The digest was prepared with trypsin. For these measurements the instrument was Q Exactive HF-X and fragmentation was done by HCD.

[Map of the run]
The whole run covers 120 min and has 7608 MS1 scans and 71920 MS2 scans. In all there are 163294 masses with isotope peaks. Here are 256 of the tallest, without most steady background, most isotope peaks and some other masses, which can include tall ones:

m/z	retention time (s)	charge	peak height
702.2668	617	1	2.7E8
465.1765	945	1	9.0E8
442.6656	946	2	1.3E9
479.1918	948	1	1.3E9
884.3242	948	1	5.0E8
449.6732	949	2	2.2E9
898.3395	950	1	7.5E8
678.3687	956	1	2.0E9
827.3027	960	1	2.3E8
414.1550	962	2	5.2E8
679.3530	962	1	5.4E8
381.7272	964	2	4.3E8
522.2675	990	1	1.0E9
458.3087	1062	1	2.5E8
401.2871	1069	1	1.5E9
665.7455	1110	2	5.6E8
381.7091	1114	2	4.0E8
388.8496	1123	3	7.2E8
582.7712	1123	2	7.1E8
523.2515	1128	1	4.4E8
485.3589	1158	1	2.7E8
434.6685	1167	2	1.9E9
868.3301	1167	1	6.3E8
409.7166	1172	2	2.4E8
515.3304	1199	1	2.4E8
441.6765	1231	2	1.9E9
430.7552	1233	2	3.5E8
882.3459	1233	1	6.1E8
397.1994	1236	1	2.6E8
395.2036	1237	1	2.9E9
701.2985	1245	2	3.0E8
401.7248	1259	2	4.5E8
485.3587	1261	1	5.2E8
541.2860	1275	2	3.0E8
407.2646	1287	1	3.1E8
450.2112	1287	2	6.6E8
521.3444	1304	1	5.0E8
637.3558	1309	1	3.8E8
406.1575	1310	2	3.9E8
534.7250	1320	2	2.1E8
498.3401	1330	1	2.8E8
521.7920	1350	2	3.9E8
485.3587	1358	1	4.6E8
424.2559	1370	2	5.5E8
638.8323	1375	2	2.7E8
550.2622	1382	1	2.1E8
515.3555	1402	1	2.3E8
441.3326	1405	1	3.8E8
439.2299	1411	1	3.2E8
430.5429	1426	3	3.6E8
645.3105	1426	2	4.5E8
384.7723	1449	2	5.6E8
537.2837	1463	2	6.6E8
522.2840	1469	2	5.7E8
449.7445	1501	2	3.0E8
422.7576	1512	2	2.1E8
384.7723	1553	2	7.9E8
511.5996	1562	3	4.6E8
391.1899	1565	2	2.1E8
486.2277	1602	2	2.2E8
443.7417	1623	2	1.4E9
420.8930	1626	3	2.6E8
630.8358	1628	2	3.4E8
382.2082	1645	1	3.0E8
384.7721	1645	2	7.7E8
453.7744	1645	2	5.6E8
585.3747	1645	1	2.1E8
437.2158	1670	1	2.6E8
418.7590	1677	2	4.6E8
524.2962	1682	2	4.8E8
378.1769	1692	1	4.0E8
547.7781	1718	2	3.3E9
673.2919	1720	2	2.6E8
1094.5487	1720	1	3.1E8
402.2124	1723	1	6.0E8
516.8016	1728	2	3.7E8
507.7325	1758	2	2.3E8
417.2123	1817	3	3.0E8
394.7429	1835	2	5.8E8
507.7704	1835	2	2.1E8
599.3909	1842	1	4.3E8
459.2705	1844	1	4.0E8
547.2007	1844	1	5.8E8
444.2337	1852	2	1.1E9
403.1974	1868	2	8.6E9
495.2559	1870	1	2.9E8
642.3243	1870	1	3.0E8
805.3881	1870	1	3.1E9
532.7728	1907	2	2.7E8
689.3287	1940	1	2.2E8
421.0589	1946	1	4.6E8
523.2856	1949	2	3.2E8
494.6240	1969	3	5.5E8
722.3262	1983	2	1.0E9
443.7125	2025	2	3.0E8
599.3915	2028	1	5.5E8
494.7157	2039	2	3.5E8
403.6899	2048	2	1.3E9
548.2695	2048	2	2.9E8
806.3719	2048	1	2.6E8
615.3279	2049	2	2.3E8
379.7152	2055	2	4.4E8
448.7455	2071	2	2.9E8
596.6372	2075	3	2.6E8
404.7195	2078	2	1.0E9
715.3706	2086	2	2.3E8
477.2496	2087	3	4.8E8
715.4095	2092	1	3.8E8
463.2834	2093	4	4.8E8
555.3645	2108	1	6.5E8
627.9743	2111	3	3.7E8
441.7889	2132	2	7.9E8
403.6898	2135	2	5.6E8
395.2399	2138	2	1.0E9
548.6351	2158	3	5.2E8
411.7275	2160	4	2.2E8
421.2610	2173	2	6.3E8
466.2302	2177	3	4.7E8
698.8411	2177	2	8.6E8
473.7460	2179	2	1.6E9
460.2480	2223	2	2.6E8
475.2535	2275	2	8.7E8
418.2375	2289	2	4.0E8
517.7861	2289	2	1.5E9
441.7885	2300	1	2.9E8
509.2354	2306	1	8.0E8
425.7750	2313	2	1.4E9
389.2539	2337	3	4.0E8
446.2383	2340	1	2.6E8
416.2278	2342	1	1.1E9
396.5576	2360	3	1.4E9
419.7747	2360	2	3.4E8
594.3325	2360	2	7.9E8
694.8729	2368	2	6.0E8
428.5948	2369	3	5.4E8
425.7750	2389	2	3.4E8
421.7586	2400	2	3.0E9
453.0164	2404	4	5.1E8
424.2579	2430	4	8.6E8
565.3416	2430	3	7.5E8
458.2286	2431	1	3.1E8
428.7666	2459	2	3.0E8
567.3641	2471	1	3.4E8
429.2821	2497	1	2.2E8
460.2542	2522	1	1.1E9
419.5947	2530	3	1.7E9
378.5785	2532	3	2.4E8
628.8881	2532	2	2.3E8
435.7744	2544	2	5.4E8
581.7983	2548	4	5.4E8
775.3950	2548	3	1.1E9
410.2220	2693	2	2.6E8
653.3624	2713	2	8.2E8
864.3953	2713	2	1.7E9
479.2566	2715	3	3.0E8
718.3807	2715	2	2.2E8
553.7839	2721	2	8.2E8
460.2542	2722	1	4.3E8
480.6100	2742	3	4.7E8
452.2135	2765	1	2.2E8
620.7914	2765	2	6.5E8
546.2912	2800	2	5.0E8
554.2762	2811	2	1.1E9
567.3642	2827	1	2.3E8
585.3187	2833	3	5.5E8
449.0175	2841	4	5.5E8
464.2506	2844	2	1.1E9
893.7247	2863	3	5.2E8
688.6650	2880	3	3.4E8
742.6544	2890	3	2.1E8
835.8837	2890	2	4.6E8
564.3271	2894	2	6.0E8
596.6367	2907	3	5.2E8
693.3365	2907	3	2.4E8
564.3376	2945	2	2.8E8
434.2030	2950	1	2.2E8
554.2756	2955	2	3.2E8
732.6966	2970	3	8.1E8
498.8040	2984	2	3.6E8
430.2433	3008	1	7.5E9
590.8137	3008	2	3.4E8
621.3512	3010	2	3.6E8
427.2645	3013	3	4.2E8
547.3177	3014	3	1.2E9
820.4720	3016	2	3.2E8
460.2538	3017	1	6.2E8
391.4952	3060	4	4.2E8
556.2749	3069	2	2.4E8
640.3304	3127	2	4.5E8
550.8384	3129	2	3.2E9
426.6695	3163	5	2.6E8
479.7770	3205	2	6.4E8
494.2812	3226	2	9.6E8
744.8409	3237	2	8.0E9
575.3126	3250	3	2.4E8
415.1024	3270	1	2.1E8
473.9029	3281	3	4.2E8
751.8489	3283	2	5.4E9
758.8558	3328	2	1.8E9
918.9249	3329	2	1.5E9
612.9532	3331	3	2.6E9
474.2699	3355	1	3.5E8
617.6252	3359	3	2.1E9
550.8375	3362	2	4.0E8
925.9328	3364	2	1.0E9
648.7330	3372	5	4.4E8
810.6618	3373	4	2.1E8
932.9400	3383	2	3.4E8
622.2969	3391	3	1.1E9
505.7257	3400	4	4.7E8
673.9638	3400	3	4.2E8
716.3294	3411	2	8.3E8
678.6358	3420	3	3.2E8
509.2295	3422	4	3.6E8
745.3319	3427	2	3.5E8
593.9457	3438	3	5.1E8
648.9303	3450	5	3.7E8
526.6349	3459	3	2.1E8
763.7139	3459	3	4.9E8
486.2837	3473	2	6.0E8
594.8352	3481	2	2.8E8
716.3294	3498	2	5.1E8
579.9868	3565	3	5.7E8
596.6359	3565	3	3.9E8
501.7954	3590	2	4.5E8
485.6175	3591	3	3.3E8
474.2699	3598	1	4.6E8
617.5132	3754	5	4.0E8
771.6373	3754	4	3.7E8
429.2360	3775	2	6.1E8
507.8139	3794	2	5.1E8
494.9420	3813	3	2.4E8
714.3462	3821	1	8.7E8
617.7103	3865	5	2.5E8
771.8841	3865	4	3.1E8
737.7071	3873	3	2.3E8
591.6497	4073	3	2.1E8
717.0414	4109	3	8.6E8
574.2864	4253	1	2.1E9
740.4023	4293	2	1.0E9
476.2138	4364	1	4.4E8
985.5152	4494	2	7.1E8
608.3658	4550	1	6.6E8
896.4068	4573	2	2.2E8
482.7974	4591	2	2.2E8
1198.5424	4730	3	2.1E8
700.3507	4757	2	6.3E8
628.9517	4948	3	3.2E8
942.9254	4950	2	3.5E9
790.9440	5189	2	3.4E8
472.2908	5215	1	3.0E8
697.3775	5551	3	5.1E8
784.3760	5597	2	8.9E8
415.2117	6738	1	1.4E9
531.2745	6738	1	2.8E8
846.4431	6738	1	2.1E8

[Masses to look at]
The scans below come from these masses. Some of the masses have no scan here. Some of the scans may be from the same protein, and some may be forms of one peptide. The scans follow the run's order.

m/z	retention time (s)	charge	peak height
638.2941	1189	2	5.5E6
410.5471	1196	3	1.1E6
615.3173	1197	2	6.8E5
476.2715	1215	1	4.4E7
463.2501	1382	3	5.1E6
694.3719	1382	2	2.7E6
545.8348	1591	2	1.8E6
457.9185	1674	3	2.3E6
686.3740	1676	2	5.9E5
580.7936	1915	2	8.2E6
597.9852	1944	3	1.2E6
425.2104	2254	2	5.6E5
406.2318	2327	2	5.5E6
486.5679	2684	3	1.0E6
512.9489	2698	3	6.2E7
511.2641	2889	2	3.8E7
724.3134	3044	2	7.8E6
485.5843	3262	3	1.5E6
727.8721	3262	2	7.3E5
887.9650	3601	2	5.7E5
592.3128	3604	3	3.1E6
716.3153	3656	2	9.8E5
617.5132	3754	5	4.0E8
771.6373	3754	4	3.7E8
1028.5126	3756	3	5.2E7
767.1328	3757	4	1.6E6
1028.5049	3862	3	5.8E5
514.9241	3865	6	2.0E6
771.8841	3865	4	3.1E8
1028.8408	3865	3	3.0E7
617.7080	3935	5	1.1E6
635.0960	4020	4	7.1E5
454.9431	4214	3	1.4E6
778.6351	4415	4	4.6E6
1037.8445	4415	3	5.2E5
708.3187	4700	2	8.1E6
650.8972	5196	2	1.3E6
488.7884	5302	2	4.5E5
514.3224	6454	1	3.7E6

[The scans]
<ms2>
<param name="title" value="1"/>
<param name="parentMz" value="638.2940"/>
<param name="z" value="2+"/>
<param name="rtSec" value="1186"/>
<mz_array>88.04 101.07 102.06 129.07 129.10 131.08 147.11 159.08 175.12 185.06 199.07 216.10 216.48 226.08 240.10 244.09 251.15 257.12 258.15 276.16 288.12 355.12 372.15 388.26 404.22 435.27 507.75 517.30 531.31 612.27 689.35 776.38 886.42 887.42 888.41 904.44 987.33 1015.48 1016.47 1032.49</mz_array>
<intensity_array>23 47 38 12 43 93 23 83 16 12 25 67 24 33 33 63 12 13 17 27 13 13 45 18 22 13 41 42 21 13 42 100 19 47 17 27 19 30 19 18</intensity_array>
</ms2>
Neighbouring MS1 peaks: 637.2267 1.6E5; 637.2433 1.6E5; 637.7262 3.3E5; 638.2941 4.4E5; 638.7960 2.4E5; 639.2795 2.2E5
Explained peaks: 147.11 (y1) | 276.16 (y2) | 404.22 (y3) | 517.30 (y4) | 689.35 (y6) | 776.38 (y7) | 904.44 (y8) | 1032.49 (y9) | 244.09 (b2) | 372.15 (b3) | 129.10 (y1-H2O) | 258.15 (y2-H2O) | 886.42 (y8-H2O) | 887.42 (y8-NH3) | 1015.48 (y9-NH3) | 507.75 (y9-H2O²⁺) | 226.08 (b2-H2O) | 355.12 (b3-NH3) | 216.10 (a2) | 257.12 (QQ internal) | 88.04 (immonium D) | 101.07 (immonium Q) | 102.06 (immonium E)
Possible sequences: {"NEQQSGDLQEK": "confident"}

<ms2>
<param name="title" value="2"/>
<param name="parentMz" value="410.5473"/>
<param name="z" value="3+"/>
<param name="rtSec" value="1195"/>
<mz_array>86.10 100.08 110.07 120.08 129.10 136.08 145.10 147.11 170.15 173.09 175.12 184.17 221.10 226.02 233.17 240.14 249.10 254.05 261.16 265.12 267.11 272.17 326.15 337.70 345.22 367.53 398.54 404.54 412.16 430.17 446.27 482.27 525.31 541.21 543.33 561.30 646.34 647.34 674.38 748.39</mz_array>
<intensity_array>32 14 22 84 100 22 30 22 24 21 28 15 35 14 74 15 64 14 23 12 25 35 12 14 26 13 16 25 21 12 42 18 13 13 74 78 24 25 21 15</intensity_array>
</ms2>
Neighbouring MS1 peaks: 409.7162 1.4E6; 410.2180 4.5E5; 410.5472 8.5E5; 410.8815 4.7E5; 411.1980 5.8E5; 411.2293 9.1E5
Explained peaks: 175.12 (y1) | 345.22 (y3) | 446.27 (y4) | 543.33 (y5) | 272.17 (y5²⁺) | 482.27 (y8²⁺) | 367.53 (y9³⁺) | 267.11 (b2) | 430.17 (b3) | 525.31 (y5-H2O) | 249.10 (b2-H2O) | 412.16 (b3-H2O) | 541.21 (b4-H2O) | 404.54 (prec-H2O³⁺) | 110.07 (immonium H) | 136.08 (immonium Y)
Possible sequences: {"EHYEKPTAVR": "confident"}

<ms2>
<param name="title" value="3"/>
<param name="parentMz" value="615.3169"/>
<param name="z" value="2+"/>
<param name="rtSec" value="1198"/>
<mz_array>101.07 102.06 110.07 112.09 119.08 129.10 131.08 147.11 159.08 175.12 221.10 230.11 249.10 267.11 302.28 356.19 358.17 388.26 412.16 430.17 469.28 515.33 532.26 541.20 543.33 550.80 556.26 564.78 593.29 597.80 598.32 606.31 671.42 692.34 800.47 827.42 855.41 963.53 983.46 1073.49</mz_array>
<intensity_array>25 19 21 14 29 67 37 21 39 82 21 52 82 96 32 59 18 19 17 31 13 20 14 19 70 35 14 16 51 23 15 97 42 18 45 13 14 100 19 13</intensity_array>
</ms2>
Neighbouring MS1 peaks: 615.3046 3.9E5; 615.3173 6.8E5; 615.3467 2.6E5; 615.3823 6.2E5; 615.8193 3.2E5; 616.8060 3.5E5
The same neutral mass as scan 2, at another charge and at about the same time. Shared peaks include scan 2's b2, b3, y1 and y5.
Explained peaks: 175.12 (y1) | 543.33 (y5) | 671.42 (y6) | 800.47 (y7) | 963.53 (y8) | 550.80 (y9²⁺) | 267.11 (b2) | 430.17 (b3) | 249.10 (b2-H2O) | 412.16 (b3-H2O) | 541.20 (b4-H2O) | 102.06 (a1) | 606.31 (prec-H2O²⁺) | 110.07 (immonium H) | 112.09 (immonium R-NH3)
Possible sequences: {"EHYEKPTAVR": "confident"}

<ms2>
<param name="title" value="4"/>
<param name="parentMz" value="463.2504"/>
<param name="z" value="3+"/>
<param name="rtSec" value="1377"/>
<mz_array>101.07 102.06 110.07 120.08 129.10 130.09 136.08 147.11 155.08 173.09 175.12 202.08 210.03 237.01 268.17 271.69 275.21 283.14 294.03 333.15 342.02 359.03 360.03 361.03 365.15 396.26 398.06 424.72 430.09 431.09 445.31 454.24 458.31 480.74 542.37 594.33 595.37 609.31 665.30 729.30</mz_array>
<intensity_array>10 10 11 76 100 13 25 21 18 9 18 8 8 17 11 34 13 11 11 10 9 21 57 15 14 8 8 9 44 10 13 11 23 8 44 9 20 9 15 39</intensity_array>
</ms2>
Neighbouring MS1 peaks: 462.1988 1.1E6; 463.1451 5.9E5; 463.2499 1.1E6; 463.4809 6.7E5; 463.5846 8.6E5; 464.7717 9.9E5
Explained peaks: 147.11 (y1) | 275.21 (y2) | 445.31 (y4) | 542.37 (y5) | 271.69 (y5²⁺) | 594.33 (y11²⁺) | 129.10 (y1-H2O) | 130.09 (y1-NH3) | 729.30 (b7-H2O) | 365.15 (b7-H2O²⁺) | 102.06 (a1) | 173.09 (a2) | 268.17 (PGL internal) | 396.26 (PGLK internal)
Possible sequences: {"EAAM(+15.99)RGDVPGLKK": "probable"}

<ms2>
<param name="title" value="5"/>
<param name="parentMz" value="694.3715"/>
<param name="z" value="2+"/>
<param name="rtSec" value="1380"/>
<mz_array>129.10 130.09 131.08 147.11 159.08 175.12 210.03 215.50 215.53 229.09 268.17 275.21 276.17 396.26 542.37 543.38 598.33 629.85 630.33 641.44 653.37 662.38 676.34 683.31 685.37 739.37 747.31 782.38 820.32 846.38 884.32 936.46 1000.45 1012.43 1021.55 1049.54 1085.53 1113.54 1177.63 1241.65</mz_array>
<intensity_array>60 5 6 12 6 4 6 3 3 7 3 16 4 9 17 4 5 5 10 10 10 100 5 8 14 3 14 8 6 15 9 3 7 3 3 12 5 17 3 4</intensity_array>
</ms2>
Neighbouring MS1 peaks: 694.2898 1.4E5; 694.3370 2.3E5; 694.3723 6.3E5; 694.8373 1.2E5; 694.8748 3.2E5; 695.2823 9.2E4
Same neutral mass as scan 4, at another charge and at about the same time. The peaks in common include scan 4's y1, y2 and y5.
Explained peaks: 147.11 (y1) | 275.21 (y2) | 542.37 (y5) | 641.44 (y6) | 629.85 (y12²⁺) | 747.31 (b7) | 846.38 (b8) | 1000.45 (b10) | 1113.54 (b11) | 1241.65 (b12) | 129.10 (y1-H2O) | 130.09 (y1-NH3) | 683.31 (b7-CH4SO) | 782.38 (b8-CH4SO) | 936.46 (b10-CH4SO) | 1049.54 (b11-CH4SO) | 1177.63 (b12-CH4SO) | 662.38 (prec-CH4SO²⁺) | 685.37 (prec-H2O²⁺) | 268.17 (PGL internal) | 396.26 (PGLK internal)
Possible sequences: {"EAAM(+15.99)RGDVPGLKK": "confident"}

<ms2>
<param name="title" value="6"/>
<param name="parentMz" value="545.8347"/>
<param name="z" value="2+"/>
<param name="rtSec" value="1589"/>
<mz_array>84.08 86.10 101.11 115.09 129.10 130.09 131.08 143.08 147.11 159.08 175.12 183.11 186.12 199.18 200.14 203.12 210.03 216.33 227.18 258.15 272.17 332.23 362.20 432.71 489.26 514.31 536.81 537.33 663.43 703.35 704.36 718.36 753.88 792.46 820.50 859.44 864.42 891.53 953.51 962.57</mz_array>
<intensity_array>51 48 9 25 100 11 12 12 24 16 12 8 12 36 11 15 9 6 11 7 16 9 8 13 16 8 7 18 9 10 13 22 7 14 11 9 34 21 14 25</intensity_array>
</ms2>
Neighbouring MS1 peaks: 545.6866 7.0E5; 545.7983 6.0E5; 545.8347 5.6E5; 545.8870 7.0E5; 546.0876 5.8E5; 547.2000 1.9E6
Explained peaks: 147.11 (y1) | 332.23 (y3) | 663.43 (y6) | 792.46 (y7) | 891.53 (y8) | 962.57 (y9) | 200.14 (b2) | 129.10 (y1-H2O) | 130.09 (y1-NH3) | 183.11 (b2-NH3) | 101.11 (a1) | 537.33 (prec-NH3²⁺) | 84.08 (immonium K-NH3) | 86.10 (immonium L/I)
Possible sequences: {"KAVEALFGKK": "confident"}

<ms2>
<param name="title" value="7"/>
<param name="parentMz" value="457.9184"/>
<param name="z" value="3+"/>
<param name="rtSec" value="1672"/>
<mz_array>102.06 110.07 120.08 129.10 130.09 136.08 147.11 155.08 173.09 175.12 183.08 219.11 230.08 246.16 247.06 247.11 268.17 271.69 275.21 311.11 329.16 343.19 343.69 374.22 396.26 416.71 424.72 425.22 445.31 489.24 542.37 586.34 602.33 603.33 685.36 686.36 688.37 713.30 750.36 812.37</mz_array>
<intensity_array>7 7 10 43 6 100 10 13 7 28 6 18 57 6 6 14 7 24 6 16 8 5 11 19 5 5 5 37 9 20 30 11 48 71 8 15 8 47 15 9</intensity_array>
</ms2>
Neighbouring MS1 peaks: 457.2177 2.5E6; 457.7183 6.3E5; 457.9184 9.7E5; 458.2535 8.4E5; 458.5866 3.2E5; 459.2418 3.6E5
Compared with scan 5, the neutral mass is about 16.00 Da lighter. The peaks in common include scan 5's y1, y2 and y5.
Explained peaks: 147.11 (y1) | 275.21 (y2) | 445.31 (y4) | 542.37 (y5) | 271.69 (y5²⁺) | 586.34 (y11²⁺) | 129.10 (y1-H2O) | 130.09 (y1-NH3) | 183.08 (b2-H2O) | 713.30 (b7-H2O) | 812.37 (b8-H2O) | 102.06 (a1) | 173.09 (a2) | 268.17 (PGL internal) | 329.16 (RGD internal) | 396.26 (PGLK internal)
Possible sequences: {"EAAMRGDVPGLKK": "probable"}

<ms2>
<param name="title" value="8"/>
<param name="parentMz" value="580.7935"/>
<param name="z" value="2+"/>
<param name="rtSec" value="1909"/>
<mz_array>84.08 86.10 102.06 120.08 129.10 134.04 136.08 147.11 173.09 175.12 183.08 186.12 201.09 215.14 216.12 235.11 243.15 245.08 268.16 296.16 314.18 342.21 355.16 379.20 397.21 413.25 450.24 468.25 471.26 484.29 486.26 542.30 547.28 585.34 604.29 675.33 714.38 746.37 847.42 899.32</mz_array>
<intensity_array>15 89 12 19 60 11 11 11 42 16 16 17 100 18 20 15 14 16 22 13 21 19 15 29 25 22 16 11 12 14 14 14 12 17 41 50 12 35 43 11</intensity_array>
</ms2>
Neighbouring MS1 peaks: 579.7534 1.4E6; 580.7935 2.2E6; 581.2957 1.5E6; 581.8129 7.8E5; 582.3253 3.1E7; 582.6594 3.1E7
Explained peaks: 134.04 (y1) | 547.28 (y5) | 604.29 (y6) | 675.33 (y7) | 746.37 (y8) | 847.42 (y9) | 201.09 (b2) | 245.08 (y2-H2O) | 183.08 (b2-H2O) | 296.16 (b3-H2O) | 397.21 (b4-H2O) | 468.25 (b5-H2O) | 102.06 (a1) | 173.09 (a2) | 186.12 (GK internal) | 215.14 (IT internal) | 243.15 (GGK internal) | 342.21 (GGKV internal) | 84.08 (immonium K-NH3) | 86.10 (immonium L/I)
Possible sequences: {"EAITAAGGKVED": "confident"}

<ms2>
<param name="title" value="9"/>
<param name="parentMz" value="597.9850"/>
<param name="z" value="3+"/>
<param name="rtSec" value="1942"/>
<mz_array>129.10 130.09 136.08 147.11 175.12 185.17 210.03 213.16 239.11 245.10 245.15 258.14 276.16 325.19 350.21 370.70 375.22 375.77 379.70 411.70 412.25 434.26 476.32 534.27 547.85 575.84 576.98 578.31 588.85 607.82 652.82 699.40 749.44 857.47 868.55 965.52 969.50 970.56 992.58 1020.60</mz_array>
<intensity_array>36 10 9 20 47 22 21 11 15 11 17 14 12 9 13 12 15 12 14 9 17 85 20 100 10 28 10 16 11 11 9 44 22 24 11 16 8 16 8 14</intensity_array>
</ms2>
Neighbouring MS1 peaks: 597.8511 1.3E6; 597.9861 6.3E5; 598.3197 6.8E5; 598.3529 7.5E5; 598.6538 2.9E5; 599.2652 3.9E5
Explained peaks: 147.11 (y1) | 276.16 (y2) | 375.22 (y3) | 699.40 (y7) | 350.21 (y7²⁺) | 857.47 (y9) | 970.56 (y10) | 607.82 (y12²⁺) | 239.11 (b2) | 578.31 (b5) | 411.70 (b7²⁺) | 652.82 (b13²⁺) | 129.10 (y1-H2O) | 130.09 (y1-NH3) | 258.14 (y2-H2O) | 325.19 (PGGI internal)
Possible sequences: {"HTKPNPM(+15.99)LGTPGGIVEK": "confident"}

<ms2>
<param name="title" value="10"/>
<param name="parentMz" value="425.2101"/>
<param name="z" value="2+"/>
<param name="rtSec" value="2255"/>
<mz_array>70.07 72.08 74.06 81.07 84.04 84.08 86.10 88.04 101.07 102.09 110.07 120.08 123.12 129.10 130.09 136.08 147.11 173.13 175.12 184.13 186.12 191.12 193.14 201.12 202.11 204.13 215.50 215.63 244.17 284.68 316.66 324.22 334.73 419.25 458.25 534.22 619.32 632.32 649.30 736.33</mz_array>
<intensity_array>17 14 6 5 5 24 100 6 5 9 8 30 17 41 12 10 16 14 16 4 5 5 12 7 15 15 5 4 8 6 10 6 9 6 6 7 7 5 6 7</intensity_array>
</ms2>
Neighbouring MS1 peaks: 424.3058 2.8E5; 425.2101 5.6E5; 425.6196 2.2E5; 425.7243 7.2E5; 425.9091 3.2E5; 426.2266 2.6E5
Explained peaks: 147.11 (y1) | 204.13 (y2) | 129.10 (y1-H2O) | 130.09 (y1-NH3) | 186.12 (y2-H2O) | 84.04 (immonium E-H2O) | 84.08 (immonium K-NH3) | 86.10 (immonium L/I)
Possible sequences: {"SANEMLGK": "unlikely", "TVDDMLR": "unlikely"}

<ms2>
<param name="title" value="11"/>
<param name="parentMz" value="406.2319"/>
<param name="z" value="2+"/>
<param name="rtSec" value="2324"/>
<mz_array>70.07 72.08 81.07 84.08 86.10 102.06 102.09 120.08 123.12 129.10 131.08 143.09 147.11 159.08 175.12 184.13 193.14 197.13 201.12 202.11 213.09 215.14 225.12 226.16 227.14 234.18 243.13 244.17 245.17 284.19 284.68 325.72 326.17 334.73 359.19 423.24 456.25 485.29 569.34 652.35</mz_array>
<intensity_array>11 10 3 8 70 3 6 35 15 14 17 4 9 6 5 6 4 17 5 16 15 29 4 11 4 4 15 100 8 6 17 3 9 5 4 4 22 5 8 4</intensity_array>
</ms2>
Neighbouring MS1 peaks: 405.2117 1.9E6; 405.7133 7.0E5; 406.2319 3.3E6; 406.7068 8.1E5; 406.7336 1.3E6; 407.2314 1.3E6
Explained peaks: 147.11 (y1) | 244.17 (y2) | 359.19 (y3) | 456.25 (y4) | 569.34 (y5) | 243.13 (b2) | 129.10 (y1-H2O) | 226.16 (y2-H2O) | 227.14 (y2-NH3) | 225.12 (b2-H2O) | 102.06 (a1) | 215.14 (a2) | 213.09 (PD internal) | 326.17 (IPD internal) | 70.07 (immonium P) | 84.08 (immonium K-NH3) | 86.10 (immonium L/I)
Possible sequences: {"EIIPDPK": "possible", "EILPDPK": "possible"}

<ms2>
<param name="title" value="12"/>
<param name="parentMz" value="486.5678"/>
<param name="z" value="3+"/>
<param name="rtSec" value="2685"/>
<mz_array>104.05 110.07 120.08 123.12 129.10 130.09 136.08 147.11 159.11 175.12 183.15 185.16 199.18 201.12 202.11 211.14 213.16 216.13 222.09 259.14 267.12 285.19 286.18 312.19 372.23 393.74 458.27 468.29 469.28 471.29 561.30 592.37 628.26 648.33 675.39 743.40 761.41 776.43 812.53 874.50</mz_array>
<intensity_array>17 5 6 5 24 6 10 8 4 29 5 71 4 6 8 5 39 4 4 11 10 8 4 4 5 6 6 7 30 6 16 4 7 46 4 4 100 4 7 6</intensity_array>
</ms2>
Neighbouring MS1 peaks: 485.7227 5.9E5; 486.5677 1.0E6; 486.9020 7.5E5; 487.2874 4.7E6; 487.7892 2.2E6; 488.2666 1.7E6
Explained peaks: 147.11 (y1) | 159.11 (y3²⁺) | 471.29 (y5) | 675.39 (y7) | 776.43 (y8) | 129.10 (y1-H2O) | 130.09 (y1-NH3) | 267.12 (a2) | 104.05 (immonium M) | 110.07 (immonium H) | 120.08 (immonium F) | 136.08 (immonium Y)
Possible sequences: {"MYYSHTGFPGGIK": "probable"}

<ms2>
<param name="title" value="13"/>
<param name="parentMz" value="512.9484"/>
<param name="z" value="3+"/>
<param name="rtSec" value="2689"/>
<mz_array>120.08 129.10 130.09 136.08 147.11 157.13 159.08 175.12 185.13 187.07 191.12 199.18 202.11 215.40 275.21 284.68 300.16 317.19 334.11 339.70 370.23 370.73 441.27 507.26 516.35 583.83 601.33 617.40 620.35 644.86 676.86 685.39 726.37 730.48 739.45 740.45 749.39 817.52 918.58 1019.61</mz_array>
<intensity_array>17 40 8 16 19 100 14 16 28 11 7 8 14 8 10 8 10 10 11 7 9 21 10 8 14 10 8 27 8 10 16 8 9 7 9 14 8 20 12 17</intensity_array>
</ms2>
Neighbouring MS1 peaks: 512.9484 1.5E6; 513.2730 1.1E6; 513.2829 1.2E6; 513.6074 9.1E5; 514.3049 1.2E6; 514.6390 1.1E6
Explained peaks: 147.11 (y1) | 275.21 (y2) | 516.35 (y5) | 617.40 (y6) | 730.48 (y7) | 817.52 (y8) | 185.13 (b2) | 300.16 (b3) | 129.10 (y1-H2O) | 130.09 (y1-NH3) | 157.13 (a2)
Possible sequences: {"ALDAMTNSITGALKK as its M+3 isotope": "possible", "ALDAMTN(+0.98)SITGALKK as its M+2 isotope": "unlikely"}

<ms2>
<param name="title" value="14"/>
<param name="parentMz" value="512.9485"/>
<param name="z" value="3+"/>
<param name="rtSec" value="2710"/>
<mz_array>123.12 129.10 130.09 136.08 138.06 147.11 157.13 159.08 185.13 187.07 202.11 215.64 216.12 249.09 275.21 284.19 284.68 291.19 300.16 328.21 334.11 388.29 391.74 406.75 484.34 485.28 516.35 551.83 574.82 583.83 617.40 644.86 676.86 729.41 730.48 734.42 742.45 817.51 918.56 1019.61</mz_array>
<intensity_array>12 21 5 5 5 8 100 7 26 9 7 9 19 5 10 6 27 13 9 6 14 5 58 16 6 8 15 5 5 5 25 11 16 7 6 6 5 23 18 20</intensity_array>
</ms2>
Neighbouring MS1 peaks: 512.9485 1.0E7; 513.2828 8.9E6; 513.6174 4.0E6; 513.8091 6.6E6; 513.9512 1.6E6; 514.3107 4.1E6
Explained peaks: 147.11 (y1) | 275.21 (y2) | 388.29 (y3) | 516.35 (y5) | 617.40 (y6) | 730.48 (y7) | 817.51 (y8) | 185.13 (b2) | 300.16 (b3) | 129.10 (y1-H2O) | 130.09 (y1-NH3) | 157.13 (a2)
Possible sequences: {"ALDAMTNSITGALKK as its M+3 isotope": "possible", "ALDAMTN(+0.98)SITGALKK as its M+2 isotope": "unlikely"}

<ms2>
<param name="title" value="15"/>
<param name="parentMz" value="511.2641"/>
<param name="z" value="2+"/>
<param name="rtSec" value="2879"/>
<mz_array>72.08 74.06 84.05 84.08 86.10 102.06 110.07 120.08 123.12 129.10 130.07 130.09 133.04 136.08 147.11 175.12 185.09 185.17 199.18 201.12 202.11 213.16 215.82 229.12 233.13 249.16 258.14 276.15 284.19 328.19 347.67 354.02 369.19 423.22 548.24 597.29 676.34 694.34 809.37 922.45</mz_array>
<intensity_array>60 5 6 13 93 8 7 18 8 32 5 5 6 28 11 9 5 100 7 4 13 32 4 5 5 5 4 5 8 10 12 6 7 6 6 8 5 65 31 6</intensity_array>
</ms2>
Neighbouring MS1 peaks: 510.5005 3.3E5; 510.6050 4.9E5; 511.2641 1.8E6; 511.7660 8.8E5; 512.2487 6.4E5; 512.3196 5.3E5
Explained peaks: 147.11 (y1) | 694.34 (y6) | 347.67 (y6²⁺) | 809.37 (y7) | 922.45 (y8) | 213.16 (b2) | 328.19 (b3) | 129.10 (y1-H2O) | 130.09 (y1-NH3) | 201.12 (y2-NH3) | 676.34 (y6-H2O) | 185.17 (a2) | 229.12 (ID internal) | 72.08 (immonium V) | 84.08 (immonium K-NH3) | 86.10 (immonium L/I) | 120.08 (immonium F)
Possible sequences: {"VIDVDDFAK": "likely"}

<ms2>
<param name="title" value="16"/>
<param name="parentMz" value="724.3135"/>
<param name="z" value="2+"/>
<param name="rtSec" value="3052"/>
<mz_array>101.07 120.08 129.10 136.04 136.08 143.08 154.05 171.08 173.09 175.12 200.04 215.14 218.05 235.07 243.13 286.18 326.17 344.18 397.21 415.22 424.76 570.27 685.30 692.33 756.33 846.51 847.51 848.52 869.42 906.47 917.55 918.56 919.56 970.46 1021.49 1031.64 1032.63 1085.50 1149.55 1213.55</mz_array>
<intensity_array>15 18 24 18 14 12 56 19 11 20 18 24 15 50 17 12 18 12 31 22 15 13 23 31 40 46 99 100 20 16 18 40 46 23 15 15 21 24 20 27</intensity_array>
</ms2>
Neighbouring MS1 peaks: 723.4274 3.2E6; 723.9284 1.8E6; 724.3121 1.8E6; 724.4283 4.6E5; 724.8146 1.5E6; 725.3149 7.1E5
Explained peaks: 175.12 (y1) | 570.27 (y4) | 685.30 (y5) | 756.33 (y6) | 869.42 (y7) | 970.46 (y8) | 1085.50 (y9) | 1213.55 (y10) | 235.07 (b2) | 906.47 (y8-CH4SO) | 1021.49 (y9-CH4SO) | 1149.55 (y10-CH4SO) | 171.08 (b2-CH4SO) | 286.18 (TLA internal) | 101.07 (immonium Q) | 120.08 (immonium F)
Possible sequences: {"SM(+15.99)QDTLADM(+15.99)FTR": "confident"}

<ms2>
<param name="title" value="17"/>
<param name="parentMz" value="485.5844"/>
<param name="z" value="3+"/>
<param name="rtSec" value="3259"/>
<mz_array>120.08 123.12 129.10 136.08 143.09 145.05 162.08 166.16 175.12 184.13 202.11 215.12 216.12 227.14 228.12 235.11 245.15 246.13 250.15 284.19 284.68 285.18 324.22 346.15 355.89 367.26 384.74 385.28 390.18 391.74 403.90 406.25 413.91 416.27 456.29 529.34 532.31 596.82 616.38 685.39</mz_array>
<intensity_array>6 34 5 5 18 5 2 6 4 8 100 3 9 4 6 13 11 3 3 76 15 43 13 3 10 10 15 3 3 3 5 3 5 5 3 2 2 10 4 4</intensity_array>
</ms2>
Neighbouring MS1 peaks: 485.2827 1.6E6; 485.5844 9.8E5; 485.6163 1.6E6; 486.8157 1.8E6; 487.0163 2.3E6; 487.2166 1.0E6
Explained peaks: 175.12 (y1) | 529.34 (y4) | 616.38 (y5) | 532.31 (y8²⁺) | 596.82 (y9²⁺) | 235.11 (a2) | 120.08 (immonium F) | 136.08 (immonium Y)
Possible sequences: {"DFERYQSLIQR": "probable"}

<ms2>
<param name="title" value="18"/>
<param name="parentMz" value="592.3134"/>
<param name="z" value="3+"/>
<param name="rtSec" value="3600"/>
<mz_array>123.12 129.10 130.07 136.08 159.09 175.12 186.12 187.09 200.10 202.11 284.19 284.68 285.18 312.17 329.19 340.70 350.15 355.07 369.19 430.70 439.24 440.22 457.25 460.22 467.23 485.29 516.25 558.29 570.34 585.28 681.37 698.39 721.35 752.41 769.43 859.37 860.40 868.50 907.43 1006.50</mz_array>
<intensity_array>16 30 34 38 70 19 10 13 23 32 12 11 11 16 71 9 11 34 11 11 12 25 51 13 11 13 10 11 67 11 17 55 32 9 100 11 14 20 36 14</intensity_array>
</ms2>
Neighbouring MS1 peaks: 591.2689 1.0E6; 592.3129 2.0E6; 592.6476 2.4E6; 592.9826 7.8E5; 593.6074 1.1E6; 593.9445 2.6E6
Explained peaks: 175.12 (y1) | 329.19 (y3) | 457.25 (y4) | 570.34 (y5) | 698.39 (y6) | 769.43 (y7) | 868.50 (y8) | 186.12 (b2) | 558.29 (b6) | 721.35 (b7) | 907.43 (b8) | 1006.50 (b9) | 439.24 (y4-H2O) | 440.22 (y4-NH3) | 681.37 (y6-NH3) | 752.41 (y7-NH3) | 312.17 (b4-H2O) | 200.10 (AQ internal) | 350.15 (YW internal) | 136.08 (immonium Y) | 159.09 (immonium W)
Possible sequences: {"GKGSVEYWVAQIQPGR": "confident"}

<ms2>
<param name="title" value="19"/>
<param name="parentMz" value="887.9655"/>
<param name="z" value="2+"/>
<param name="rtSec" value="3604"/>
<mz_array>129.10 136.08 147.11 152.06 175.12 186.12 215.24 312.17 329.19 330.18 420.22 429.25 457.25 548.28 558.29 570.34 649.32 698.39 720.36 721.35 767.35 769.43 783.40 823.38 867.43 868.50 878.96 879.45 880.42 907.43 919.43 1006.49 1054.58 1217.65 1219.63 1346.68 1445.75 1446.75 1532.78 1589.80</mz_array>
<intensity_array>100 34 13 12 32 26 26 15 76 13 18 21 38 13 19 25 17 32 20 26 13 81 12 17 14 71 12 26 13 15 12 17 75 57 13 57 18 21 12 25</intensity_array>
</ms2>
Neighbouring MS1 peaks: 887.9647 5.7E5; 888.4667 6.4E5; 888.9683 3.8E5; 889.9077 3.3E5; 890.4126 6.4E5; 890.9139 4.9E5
The same neutral mass as scan 18, in a different charge state and at about the same time. Shared peaks include scan 18's b9, y1, y3, y4, y5, y6, y7 and y8.
Explained peaks: 175.12 (y1) | 329.19 (y3) | 457.25 (y4) | 570.34 (y5) | 698.39 (y6) | 769.43 (y7) | 868.50 (y8) | 1054.58 (y9) | 1217.65 (y10) | 1346.68 (y11) | 1445.75 (y12) | 1532.78 (y13) | 1589.80 (y14) | 186.12 (b2) | 429.25 (b5) | 558.29 (b6) | 721.35 (b7) | 907.43 (b8) | 1006.49 (b9) | 1446.75 (b13) | 312.17 (b4-H2O) | 878.96 (prec-H2O²⁺) | 879.45 (prec-NH3²⁺) | 136.08 (immonium Y)
Possible sequences: {"GKGSVEYWVAQIQPGR": "confident"}

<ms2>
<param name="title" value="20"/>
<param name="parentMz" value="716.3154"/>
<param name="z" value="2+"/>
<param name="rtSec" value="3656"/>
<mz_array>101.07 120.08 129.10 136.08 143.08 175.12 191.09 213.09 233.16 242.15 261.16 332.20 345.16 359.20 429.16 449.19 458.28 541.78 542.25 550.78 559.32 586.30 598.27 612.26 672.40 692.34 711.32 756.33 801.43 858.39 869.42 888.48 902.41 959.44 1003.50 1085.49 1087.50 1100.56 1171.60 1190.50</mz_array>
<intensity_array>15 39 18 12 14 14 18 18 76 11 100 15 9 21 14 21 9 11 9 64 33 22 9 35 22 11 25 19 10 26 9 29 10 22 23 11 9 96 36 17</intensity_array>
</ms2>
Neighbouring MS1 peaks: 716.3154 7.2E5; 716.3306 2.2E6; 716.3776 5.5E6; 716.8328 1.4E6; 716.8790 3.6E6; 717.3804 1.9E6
Compared with scan 16, the neutral mass is about 16.00 Da lighter. Recurring here: that scan's y1, y6, y7 and y9.
Explained peaks: 175.12 (y1) | 756.33 (y6) | 869.42 (y7) | 1085.49 (y9) | 692.34 (y6-CH4SO) | 598.27 (y10-H2O²⁺) | 191.09 (a2) | 101.07 (immonium Q) | 120.08 (immonium F)
Possible sequences: {"SMQDTLADM(+15.99)FTR": "probable"}
Likely interfering peptide: FLAPDSEITVSPR [z=2] - 261.16 (b2) | 332.20 (b3) | 359.20 (y3) | 559.32 (y5) | 672.40 (y6) | 888.48 (y8) | 1003.50 (y9) | 1100.56 (y10) | 1171.60 (y11)

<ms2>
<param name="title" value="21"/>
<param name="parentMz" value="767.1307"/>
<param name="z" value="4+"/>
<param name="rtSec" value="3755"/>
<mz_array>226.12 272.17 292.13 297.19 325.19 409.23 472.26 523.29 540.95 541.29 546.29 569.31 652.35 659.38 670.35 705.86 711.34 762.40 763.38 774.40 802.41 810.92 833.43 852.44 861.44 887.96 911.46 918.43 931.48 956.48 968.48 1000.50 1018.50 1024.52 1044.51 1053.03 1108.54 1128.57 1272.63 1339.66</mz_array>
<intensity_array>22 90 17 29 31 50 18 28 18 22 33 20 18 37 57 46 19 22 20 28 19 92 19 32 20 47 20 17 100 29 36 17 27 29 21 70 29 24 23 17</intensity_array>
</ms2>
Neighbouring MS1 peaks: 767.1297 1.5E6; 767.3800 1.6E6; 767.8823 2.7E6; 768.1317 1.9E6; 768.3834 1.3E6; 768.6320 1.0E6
Explained peaks: 272.17 (y2) | 409.23 (y3) | 546.29 (y4) | 659.38 (y5) | 774.40 (y6) | 911.46 (y7) | 968.48 (y8) | 541.29 (y9²⁺) | 1339.66 (y12) | 705.86 (y13²⁺) | 762.40 (y14²⁺) | 810.92 (y15²⁺) | 540.95 (y15³⁺) | 852.44 (y16²⁺) | 887.96 (y17²⁺) | 931.48 (y18²⁺) | 1024.52 (y19²⁺) | 1053.03 (y20²⁺) | 956.48 (y27³⁺) | 523.29 (b6) | 670.35 (b7) | 833.43 (b8) | 1018.50 (b10) | 802.41 (y15-NH3²⁺) | 1044.51 (y20-NH3²⁺) | 1108.54 (y21-NH3²⁺) | 652.35 (b7-H2O) | 1000.50 (b10-H2O) | 226.12 (PAG internal) | 292.13 (YQ internal) | 325.19 (PAGV internal) | 472.26 (PAGVF internal) | 569.31 (PPAGVF internal)
Possible sequences: {"TPPAGVFYQGWSAT(-18.01)PIANGSLGHDIHHPR": "probable"}

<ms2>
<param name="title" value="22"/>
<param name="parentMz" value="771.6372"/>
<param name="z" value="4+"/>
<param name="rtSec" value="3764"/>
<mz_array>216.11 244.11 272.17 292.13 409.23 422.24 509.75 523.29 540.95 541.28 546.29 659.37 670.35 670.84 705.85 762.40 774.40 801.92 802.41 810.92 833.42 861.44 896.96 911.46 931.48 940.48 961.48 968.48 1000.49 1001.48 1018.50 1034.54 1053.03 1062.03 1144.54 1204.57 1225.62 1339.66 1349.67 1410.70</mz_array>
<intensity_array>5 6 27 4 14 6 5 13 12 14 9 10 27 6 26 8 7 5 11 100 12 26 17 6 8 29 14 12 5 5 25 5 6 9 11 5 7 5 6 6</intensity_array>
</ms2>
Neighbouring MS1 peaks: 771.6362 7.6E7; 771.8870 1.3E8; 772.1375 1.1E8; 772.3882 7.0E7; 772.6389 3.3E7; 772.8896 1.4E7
Relative to scan 21, this peptide measures about 18.03 Da heavier. Recurring here: scan 21's y7, y8, y9²⁺, y12, y13²⁺, y14²⁺, y15²⁺ and y15³⁺. Shifted by that mass, divided by the ion's charge: scan 21's y16²⁺ to 861.44, y17²⁺ to 896.96, y18²⁺ to 940.48, y20²⁺ to 1062.03.
Explained peaks: 272.17 (y2) | 409.23 (y3) | 546.29 (y4) | 659.37 (y5) | 774.40 (y6) | 911.46 (y7) | 968.48 (y8) | 541.28 (y9²⁺) | 1225.62 (y11) | 1339.66 (y12) | 1410.70 (y13) | 705.85 (y13²⁺) | 762.40 (y14²⁺) | 810.92 (y15²⁺) | 540.95 (y15³⁺) | 861.44 (y16²⁺) | 896.96 (y17²⁺) | 940.48 (y18²⁺) | 1062.03 (y20²⁺) | 523.29 (b6) | 670.35 (b7) | 833.42 (b8) | 961.48 (b9) | 1018.50 (b10) | 1204.57 (b11) | 801.92 (y15-H2O²⁺) | 802.41 (y15-NH3²⁺) | 931.48 (y18-H2O²⁺) | 1053.03 (y20-H2O²⁺) | 1000.49 (b10-H2O) | 1001.48 (b10-NH3) | 216.11 (GW-CO internal) | 244.11 (GW internal) | 292.13 (YQ internal) | 422.24 (PPAGV internal)
Possible sequences: {"TPPAGVFYQGWSATPIANGSLGHDIHHPR": "confident"}

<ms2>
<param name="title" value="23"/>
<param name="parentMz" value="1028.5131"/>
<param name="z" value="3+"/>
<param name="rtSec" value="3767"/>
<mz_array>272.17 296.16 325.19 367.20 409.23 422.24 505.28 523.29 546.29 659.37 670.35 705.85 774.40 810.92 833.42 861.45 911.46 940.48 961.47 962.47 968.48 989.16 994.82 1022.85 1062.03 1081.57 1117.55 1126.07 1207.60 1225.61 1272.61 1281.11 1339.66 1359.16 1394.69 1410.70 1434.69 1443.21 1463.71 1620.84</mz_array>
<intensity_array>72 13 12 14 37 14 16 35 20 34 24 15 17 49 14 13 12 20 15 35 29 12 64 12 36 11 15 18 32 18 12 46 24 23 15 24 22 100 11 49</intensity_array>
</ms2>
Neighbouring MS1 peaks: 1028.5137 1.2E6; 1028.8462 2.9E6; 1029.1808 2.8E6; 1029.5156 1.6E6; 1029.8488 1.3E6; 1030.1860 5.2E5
Same neutral mass as scan 22, at another charge and at about the same time. The peaks in common include scan 22's y11, y12, y13, y13²⁺, y15²⁺, y16²⁺, y18²⁺ and y20²⁺.
Explained peaks: 272.17 (y2) | 409.23 (y3) | 546.29 (y4) | 659.37 (y5) | 774.40 (y6) | 911.46 (y7) | 968.48 (y8) | 1081.57 (y9) | 1225.61 (y11) | 1339.66 (y12) | 1410.70 (y13) | 705.85 (y13²⁺) | 1620.84 (y15) | 810.92 (y15²⁺) | 861.45 (y16²⁺) | 940.48 (y18²⁺) | 1062.03 (y20²⁺) | 1126.07 (y21²⁺) | 1207.60 (y22²⁺) | 1281.11 (y23²⁺) | 1359.16 (y25²⁺) | 1394.69 (y26²⁺) | 1443.21 (y27²⁺) | 962.47 (y27³⁺) | 994.82 (y28³⁺) | 296.16 (b3) | 367.20 (b4) | 523.29 (b6) | 670.35 (b7) | 833.42 (b8) | 961.47 (b9) | 1117.55 (y21-NH3²⁺) | 1272.61 (y23-NH3²⁺) | 1434.69 (y27-NH3²⁺) | 505.28 (b6-H2O) | 1022.85 (prec-NH3³⁺) | 325.19 (PAGV internal) | 422.24 (PPAGV internal)
Possible sequences: {"TPPAGVFYQGWSATPIANGSLGHDIHHPR": "confident"}

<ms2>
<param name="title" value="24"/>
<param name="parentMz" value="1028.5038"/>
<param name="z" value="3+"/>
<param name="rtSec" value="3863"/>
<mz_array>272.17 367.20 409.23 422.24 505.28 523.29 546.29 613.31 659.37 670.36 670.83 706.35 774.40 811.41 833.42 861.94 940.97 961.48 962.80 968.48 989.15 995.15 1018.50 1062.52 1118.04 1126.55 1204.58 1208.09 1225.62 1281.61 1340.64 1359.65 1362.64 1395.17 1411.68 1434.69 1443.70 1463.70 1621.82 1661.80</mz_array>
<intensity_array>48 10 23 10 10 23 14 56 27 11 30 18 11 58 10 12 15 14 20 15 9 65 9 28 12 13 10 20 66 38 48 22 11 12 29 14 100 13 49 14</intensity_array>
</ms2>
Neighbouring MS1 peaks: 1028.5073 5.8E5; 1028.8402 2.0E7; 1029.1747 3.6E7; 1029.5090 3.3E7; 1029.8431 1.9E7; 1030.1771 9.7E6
Same precursor as scan 23, but 2 min later. The peaks in common include that scan's b9, y2, y3, y4, y5, y6, y8 and y11.
Explained peaks: 272.17 (y2) | 409.23 (y3) | 546.29 (y4) | 659.37 (y5) | 774.40 (y6) | 968.48 (y8) | 1225.62 (y11) | 613.31 (y11²⁺) | 367.20 (b4) | 523.29 (b6) | 670.36 (b7) | 833.42 (b8) | 961.48 (b9) | 1018.50 (b10) | 1204.58 (b11) | 1362.64 (b13) | 1463.70 (b14) | 1434.69 (y27-NH3²⁺) | 505.28 (b6-H2O) | 422.24 (PPAGV internal)
Possible sequences: {"TPPAGVFYQGWSATPIANGSLGHDIHHPR": "probable"}

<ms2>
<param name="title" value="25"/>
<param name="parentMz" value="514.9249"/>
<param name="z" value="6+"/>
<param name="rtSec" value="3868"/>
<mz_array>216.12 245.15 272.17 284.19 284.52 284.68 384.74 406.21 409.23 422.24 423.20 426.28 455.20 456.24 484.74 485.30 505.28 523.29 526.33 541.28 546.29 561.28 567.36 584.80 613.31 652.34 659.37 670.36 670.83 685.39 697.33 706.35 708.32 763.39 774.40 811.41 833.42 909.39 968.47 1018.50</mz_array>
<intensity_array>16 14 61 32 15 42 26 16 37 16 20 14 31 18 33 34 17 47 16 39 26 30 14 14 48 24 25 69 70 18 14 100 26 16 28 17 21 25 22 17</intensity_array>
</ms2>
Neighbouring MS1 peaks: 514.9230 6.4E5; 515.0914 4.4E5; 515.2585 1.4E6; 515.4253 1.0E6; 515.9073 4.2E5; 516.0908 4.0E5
Compared with scan 22, the neutral mass is about 0.99 Da heavier. Recurring here: that scan's b10, y2, y3, y4, y5, y6, y8 and y9²⁺. Moved by the same mass, divided by the ion's charge: that scan's y13²⁺ to 706.35, y15²⁺ to 811.41.
Explained peaks: 272.17 (y2) | 409.23 (y3) | 546.29 (y4) | 659.37 (y5) | 774.40 (y6) | 456.24 (y7²⁺) | 968.47 (y8) | 484.74 (y8²⁺) | 541.28 (y9²⁺) | 584.80 (y10²⁺) | 613.31 (y11²⁺) | 670.83 (y12²⁺) | 706.35 (y13²⁺) | 811.41 (y15²⁺) | 523.29 (b6) | 670.36 (b7) | 833.42 (b8) | 1018.50 (b10) | 697.33 (y13-H2O²⁺) | 406.21 (b5-H2O) | 505.28 (b6-H2O) | 652.34 (b7-H2O) | 422.24 (PPAGV internal) | 423.20 (LGHD internal)
Possible sequences: {"TPPAGVFYQGWSATPIAN(+0.98)GSLGHDIHHPR": "confident"}

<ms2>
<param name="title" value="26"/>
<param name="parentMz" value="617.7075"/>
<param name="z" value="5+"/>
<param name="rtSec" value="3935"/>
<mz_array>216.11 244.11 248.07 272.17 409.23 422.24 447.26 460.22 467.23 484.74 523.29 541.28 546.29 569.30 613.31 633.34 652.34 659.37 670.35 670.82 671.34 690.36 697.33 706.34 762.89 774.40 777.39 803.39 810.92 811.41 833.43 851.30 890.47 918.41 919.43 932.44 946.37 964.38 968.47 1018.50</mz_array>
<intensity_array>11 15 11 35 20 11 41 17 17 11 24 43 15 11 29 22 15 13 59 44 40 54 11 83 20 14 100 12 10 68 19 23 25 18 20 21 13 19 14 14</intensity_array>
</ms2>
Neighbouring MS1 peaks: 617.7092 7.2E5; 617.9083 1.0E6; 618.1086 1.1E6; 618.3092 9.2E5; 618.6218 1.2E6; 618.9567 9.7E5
Same neutral mass as scan 25, in a different charge state. Recurring here: scan 25's y5, y6, y8, y8²⁺, y11²⁺, y12²⁺, y13²⁺ and y15²⁺.
Explained peaks: 272.17 (y2) | 409.23 (y3) | 546.29 (y4) | 659.37 (y5) | 774.40 (y6) | 968.47 (y8) | 484.74 (y8²⁺) | 613.31 (y11²⁺) | 670.82 (y12²⁺) | 706.34 (y13²⁺) | 762.89 (y14²⁺) | 811.41 (y15²⁺) | 523.29 (b6) | 670.35 (b7) | 1018.50 (b10) | 697.33 (y13-H2O²⁺) | 652.34 (b7-H2O) | 216.11 (GW-CO internal) | 244.11 (GW internal) | 422.24 (PPAGV internal) | 467.23 (GVFY internal)
Possible sequences: {"TPPAGVFYQGWSATPIAN(+0.98)GSLGHDIHHPR": "confident"}

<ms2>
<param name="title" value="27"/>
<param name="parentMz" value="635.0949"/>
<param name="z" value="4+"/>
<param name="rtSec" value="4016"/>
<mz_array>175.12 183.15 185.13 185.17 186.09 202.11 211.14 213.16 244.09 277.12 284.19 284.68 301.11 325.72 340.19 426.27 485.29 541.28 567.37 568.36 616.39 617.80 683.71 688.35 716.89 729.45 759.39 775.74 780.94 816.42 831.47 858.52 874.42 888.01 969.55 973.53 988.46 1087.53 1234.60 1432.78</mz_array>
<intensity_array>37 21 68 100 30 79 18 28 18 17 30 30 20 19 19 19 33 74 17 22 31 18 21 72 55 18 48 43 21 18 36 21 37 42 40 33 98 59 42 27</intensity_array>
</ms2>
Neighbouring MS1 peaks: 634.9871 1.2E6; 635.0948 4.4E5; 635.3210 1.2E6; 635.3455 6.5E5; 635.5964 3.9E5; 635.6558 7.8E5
Explained peaks: 175.12 (y1) | 973.53 (y8) | 1432.78 (y12) | 716.89 (y12²⁺) | 780.94 (y13²⁺) | 831.47 (y14²⁺) | 888.01 (y15²⁺) | 969.55 (y16²⁺) | 775.74 (y20³⁺) | 213.16 (b2) | 185.17 (a2)
Possible sequences: {"IVGSDQYLTKPFSKDELLNTIR": "confident"}
Likely interfering peptide: LAANADLFVNDAFGTAHR [z=3] - 185.13 (b2) | 541.28 (y5) | 688.35 (y6) | 759.39 (y7) | 874.42 (y8) | 988.46 (y9) | 1087.53 (y10) | 1234.60 (y11)

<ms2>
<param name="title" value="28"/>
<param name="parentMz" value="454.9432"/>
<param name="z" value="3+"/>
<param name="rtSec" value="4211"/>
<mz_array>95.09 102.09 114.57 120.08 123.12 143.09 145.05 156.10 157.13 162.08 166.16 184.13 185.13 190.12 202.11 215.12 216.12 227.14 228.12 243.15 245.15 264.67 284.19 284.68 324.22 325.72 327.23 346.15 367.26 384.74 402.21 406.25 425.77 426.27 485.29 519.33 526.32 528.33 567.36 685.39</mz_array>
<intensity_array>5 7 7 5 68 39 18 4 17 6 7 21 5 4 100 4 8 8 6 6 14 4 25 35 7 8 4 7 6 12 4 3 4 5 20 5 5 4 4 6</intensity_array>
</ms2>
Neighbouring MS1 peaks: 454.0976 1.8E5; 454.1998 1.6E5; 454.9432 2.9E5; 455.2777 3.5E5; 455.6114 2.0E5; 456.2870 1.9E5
Explained peaks: 519.33 (y4) | 185.13 (b2) | 157.13 (a2) | 120.08 (immonium F)
Possible sequences: {"ALLTALNFPFKK": "possible"}

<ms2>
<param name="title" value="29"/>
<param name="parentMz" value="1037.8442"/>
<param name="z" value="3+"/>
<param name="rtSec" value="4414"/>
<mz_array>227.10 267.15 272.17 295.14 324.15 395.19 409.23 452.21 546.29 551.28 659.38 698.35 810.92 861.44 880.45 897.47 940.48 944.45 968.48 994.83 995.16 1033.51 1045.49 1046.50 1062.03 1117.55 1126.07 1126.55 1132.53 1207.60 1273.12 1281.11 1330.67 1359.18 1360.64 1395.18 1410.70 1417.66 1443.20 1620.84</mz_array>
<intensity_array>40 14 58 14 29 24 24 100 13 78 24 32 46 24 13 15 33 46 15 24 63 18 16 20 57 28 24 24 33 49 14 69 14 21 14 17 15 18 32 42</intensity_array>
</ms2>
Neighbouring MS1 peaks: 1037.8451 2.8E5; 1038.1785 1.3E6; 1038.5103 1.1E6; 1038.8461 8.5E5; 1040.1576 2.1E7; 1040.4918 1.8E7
Compared with scan 22, this peptide measures about 27.99 Da heavier. The peaks in common include scan 22's y4, y5, y8, y13, y15²⁺, y16²⁺, y18²⁺ and y20²⁺. Moved by the same mass: that scan's b6 to 551.28, b7 to 698.35, b10 to 1046.50.
Explained peaks: 272.17 (y2) | 409.23 (y3) | 546.29 (y4) | 659.38 (y5) | 968.48 (y8) | 1410.70 (y13) | 1620.84 (y15) | 810.92 (y15²⁺) | 861.44 (y16²⁺) | 940.48 (y18²⁺) | 1033.51 (y19²⁺) | 1062.03 (y20²⁺) | 1126.07 (y21²⁺) | 1207.60 (y22²⁺) | 1281.11 (y23²⁺) | 1330.67 (y24²⁺) | 1359.18 (y25²⁺) | 1443.20 (y27²⁺) | 994.83 (y28³⁺) | 227.10 (b2) | 324.15 (b3) | 395.19 (b4) | 452.21 (b5) | 551.28 (b6) | 698.35 (b7) | 1046.50 (b10) | 1117.55 (y21-NH3²⁺) | 995.16 (y28³⁺ isotope)
Possible sequences: {"(+27.99)-TPPAGVFYQGWSATPIANGSLGHDIHHPR": "probable"}

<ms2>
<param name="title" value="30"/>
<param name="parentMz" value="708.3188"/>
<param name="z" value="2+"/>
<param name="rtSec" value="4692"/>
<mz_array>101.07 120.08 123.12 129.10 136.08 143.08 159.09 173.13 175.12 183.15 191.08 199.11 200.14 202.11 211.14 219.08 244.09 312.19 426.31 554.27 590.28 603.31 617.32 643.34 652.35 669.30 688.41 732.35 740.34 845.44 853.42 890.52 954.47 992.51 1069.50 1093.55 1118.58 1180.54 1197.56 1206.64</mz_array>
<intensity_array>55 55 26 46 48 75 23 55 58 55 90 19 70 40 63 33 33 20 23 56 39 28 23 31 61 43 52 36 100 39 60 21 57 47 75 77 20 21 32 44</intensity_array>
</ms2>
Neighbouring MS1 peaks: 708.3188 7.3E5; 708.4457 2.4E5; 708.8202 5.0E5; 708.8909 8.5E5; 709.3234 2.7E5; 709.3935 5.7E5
Against scan 20, this peptide measures about 15.99 Da lighter. The peaks in common include that scan's y1. Moved by the same mass: that scan's y6 to 740.34, y7 to 853.42, y9 to 1069.50.
Explained peaks: 175.12 (y1) | 554.27 (y4) | 669.30 (y5) | 740.34 (y6) | 853.42 (y7) | 954.47 (y8) | 1069.50 (y9) | 1197.56 (y10) | 219.08 (b2) | 1180.54 (y10-NH3) | 590.28 (y10-H2O²⁺) | 191.08 (a2) | 101.07 (immonium Q) | 120.08 (immonium F)
Possible sequences: {"SMQDTLADMFTR": "confident"}
Likely interfering peptide: IPLTFLEGEELR [z=2] - 211.14 (b2) | 603.31 (y5) | 732.35 (y6) | 845.44 (y7) | 992.51 (y8) | 1093.55 (y9) | 1206.64 (y10)

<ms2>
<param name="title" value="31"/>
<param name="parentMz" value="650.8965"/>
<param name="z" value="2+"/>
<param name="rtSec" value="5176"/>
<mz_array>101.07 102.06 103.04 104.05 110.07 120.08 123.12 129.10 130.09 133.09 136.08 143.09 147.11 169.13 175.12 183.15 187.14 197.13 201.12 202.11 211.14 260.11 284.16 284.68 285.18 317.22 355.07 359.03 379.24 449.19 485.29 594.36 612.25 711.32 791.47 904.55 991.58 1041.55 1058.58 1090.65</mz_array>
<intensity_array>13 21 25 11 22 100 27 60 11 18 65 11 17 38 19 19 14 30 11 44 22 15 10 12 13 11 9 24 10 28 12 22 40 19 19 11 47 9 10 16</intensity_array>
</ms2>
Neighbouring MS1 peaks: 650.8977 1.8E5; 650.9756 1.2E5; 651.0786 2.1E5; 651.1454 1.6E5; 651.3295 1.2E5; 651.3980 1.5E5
Explained peaks: 147.11 (y1) | 317.22 (y3) | 791.47 (y7) | 904.55 (y8) | 991.58 (y9) | 1090.65 (y10) | 594.36 (y11²⁺) | 211.14 (b2) | 129.10 (y1-H2O) | 130.09 (y1-NH3) | 379.24 (b4-H2O) | 183.15 (a2) | 284.16 (PVS internal) | 120.08 (immonium F)
Possible sequences: {"IPVSIFLVN(+0.98)GIK": "probable"}

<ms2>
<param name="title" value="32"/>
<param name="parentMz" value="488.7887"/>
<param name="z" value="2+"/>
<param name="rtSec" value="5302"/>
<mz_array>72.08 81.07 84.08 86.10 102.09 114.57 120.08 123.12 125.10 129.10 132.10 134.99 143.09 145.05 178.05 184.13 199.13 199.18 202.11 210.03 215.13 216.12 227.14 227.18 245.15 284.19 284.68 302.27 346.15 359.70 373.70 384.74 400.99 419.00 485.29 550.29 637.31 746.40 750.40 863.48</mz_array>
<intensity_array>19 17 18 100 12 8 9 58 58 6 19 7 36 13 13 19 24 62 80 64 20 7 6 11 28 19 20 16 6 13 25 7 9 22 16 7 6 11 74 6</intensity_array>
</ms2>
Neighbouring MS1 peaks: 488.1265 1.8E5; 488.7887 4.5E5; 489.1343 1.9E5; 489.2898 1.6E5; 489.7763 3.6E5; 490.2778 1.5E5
Explained peaks: -
Possible sequences: unknown

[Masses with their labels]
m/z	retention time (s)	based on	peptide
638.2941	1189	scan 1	NEQQSGDLQEK
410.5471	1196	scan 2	EHYEKPTAVR
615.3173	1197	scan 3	EHYEKPTAVR
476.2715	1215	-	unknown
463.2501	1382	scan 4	EAAM(+15.99)RGDVPGLKK
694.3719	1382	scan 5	EAAM(+15.99)RGDVPGLKK
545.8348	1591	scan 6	KAVEALFGKK
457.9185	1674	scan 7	EAAMRGDVPGLKK
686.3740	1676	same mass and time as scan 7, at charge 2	EAAMRGDVPGLKK
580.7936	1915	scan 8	EAITAAGGKVED
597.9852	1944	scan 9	HTKPNPM(+15.99)LGTPGGIVEK
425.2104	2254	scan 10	SANEMLGK (only a guess)
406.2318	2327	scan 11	EIIPDPK (I or L uncertain)
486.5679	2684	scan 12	MYYSHTGFPGGIK
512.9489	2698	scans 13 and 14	ALDAMTNSITGALKK as its M+3 isotope (uncertain)
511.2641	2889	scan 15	VIDVDDFAK (uncertain)
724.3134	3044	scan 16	SM(+15.99)QDTLADM(+15.99)FTR
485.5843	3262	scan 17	DFERYQSLIQR
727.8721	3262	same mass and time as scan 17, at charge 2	DFERYQSLIQR
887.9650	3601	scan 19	GKGSVEYWVAQIQPGR
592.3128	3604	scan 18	GKGSVEYWVAQIQPGR
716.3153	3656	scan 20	SMQDTLADM(+15.99)FTR
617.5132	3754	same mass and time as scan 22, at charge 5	TPPAGVFYQGWSATPIANGSLGHDIHHPR
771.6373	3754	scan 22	TPPAGVFYQGWSATPIANGSLGHDIHHPR
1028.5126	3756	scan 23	TPPAGVFYQGWSATPIANGSLGHDIHHPR
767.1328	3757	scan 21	TPPAGVFYQGWSAT(-18.01)PIANGSLGHDIHHPR
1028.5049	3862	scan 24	TPPAGVFYQGWSATPIANGSLGHDIHHPR
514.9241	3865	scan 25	TPPAGVFYQGWSATPIAN(+0.98)GSLGHDIHHPR
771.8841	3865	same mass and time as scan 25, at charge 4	TPPAGVFYQGWSATPIAN(+0.98)GSLGHDIHHPR
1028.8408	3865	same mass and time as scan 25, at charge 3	TPPAGVFYQGWSATPIAN(+0.98)GSLGHDIHHPR
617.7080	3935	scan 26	TPPAGVFYQGWSATPIAN(+0.98)GSLGHDIHHPR
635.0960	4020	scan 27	IVGSDQYLTKPFSKDELLNTIR
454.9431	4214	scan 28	ALLTALNFPFKK (uncertain)
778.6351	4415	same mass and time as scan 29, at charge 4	(+27.99)-TPPAGVFYQGWSATPIANGSLGHDIHHPR
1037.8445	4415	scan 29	(+27.99)-TPPAGVFYQGWSATPIANGSLGHDIHHPR
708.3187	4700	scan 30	SMQDTLADMFTR
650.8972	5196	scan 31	IPVSIFLVN(+0.98)GIK
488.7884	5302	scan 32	unknown
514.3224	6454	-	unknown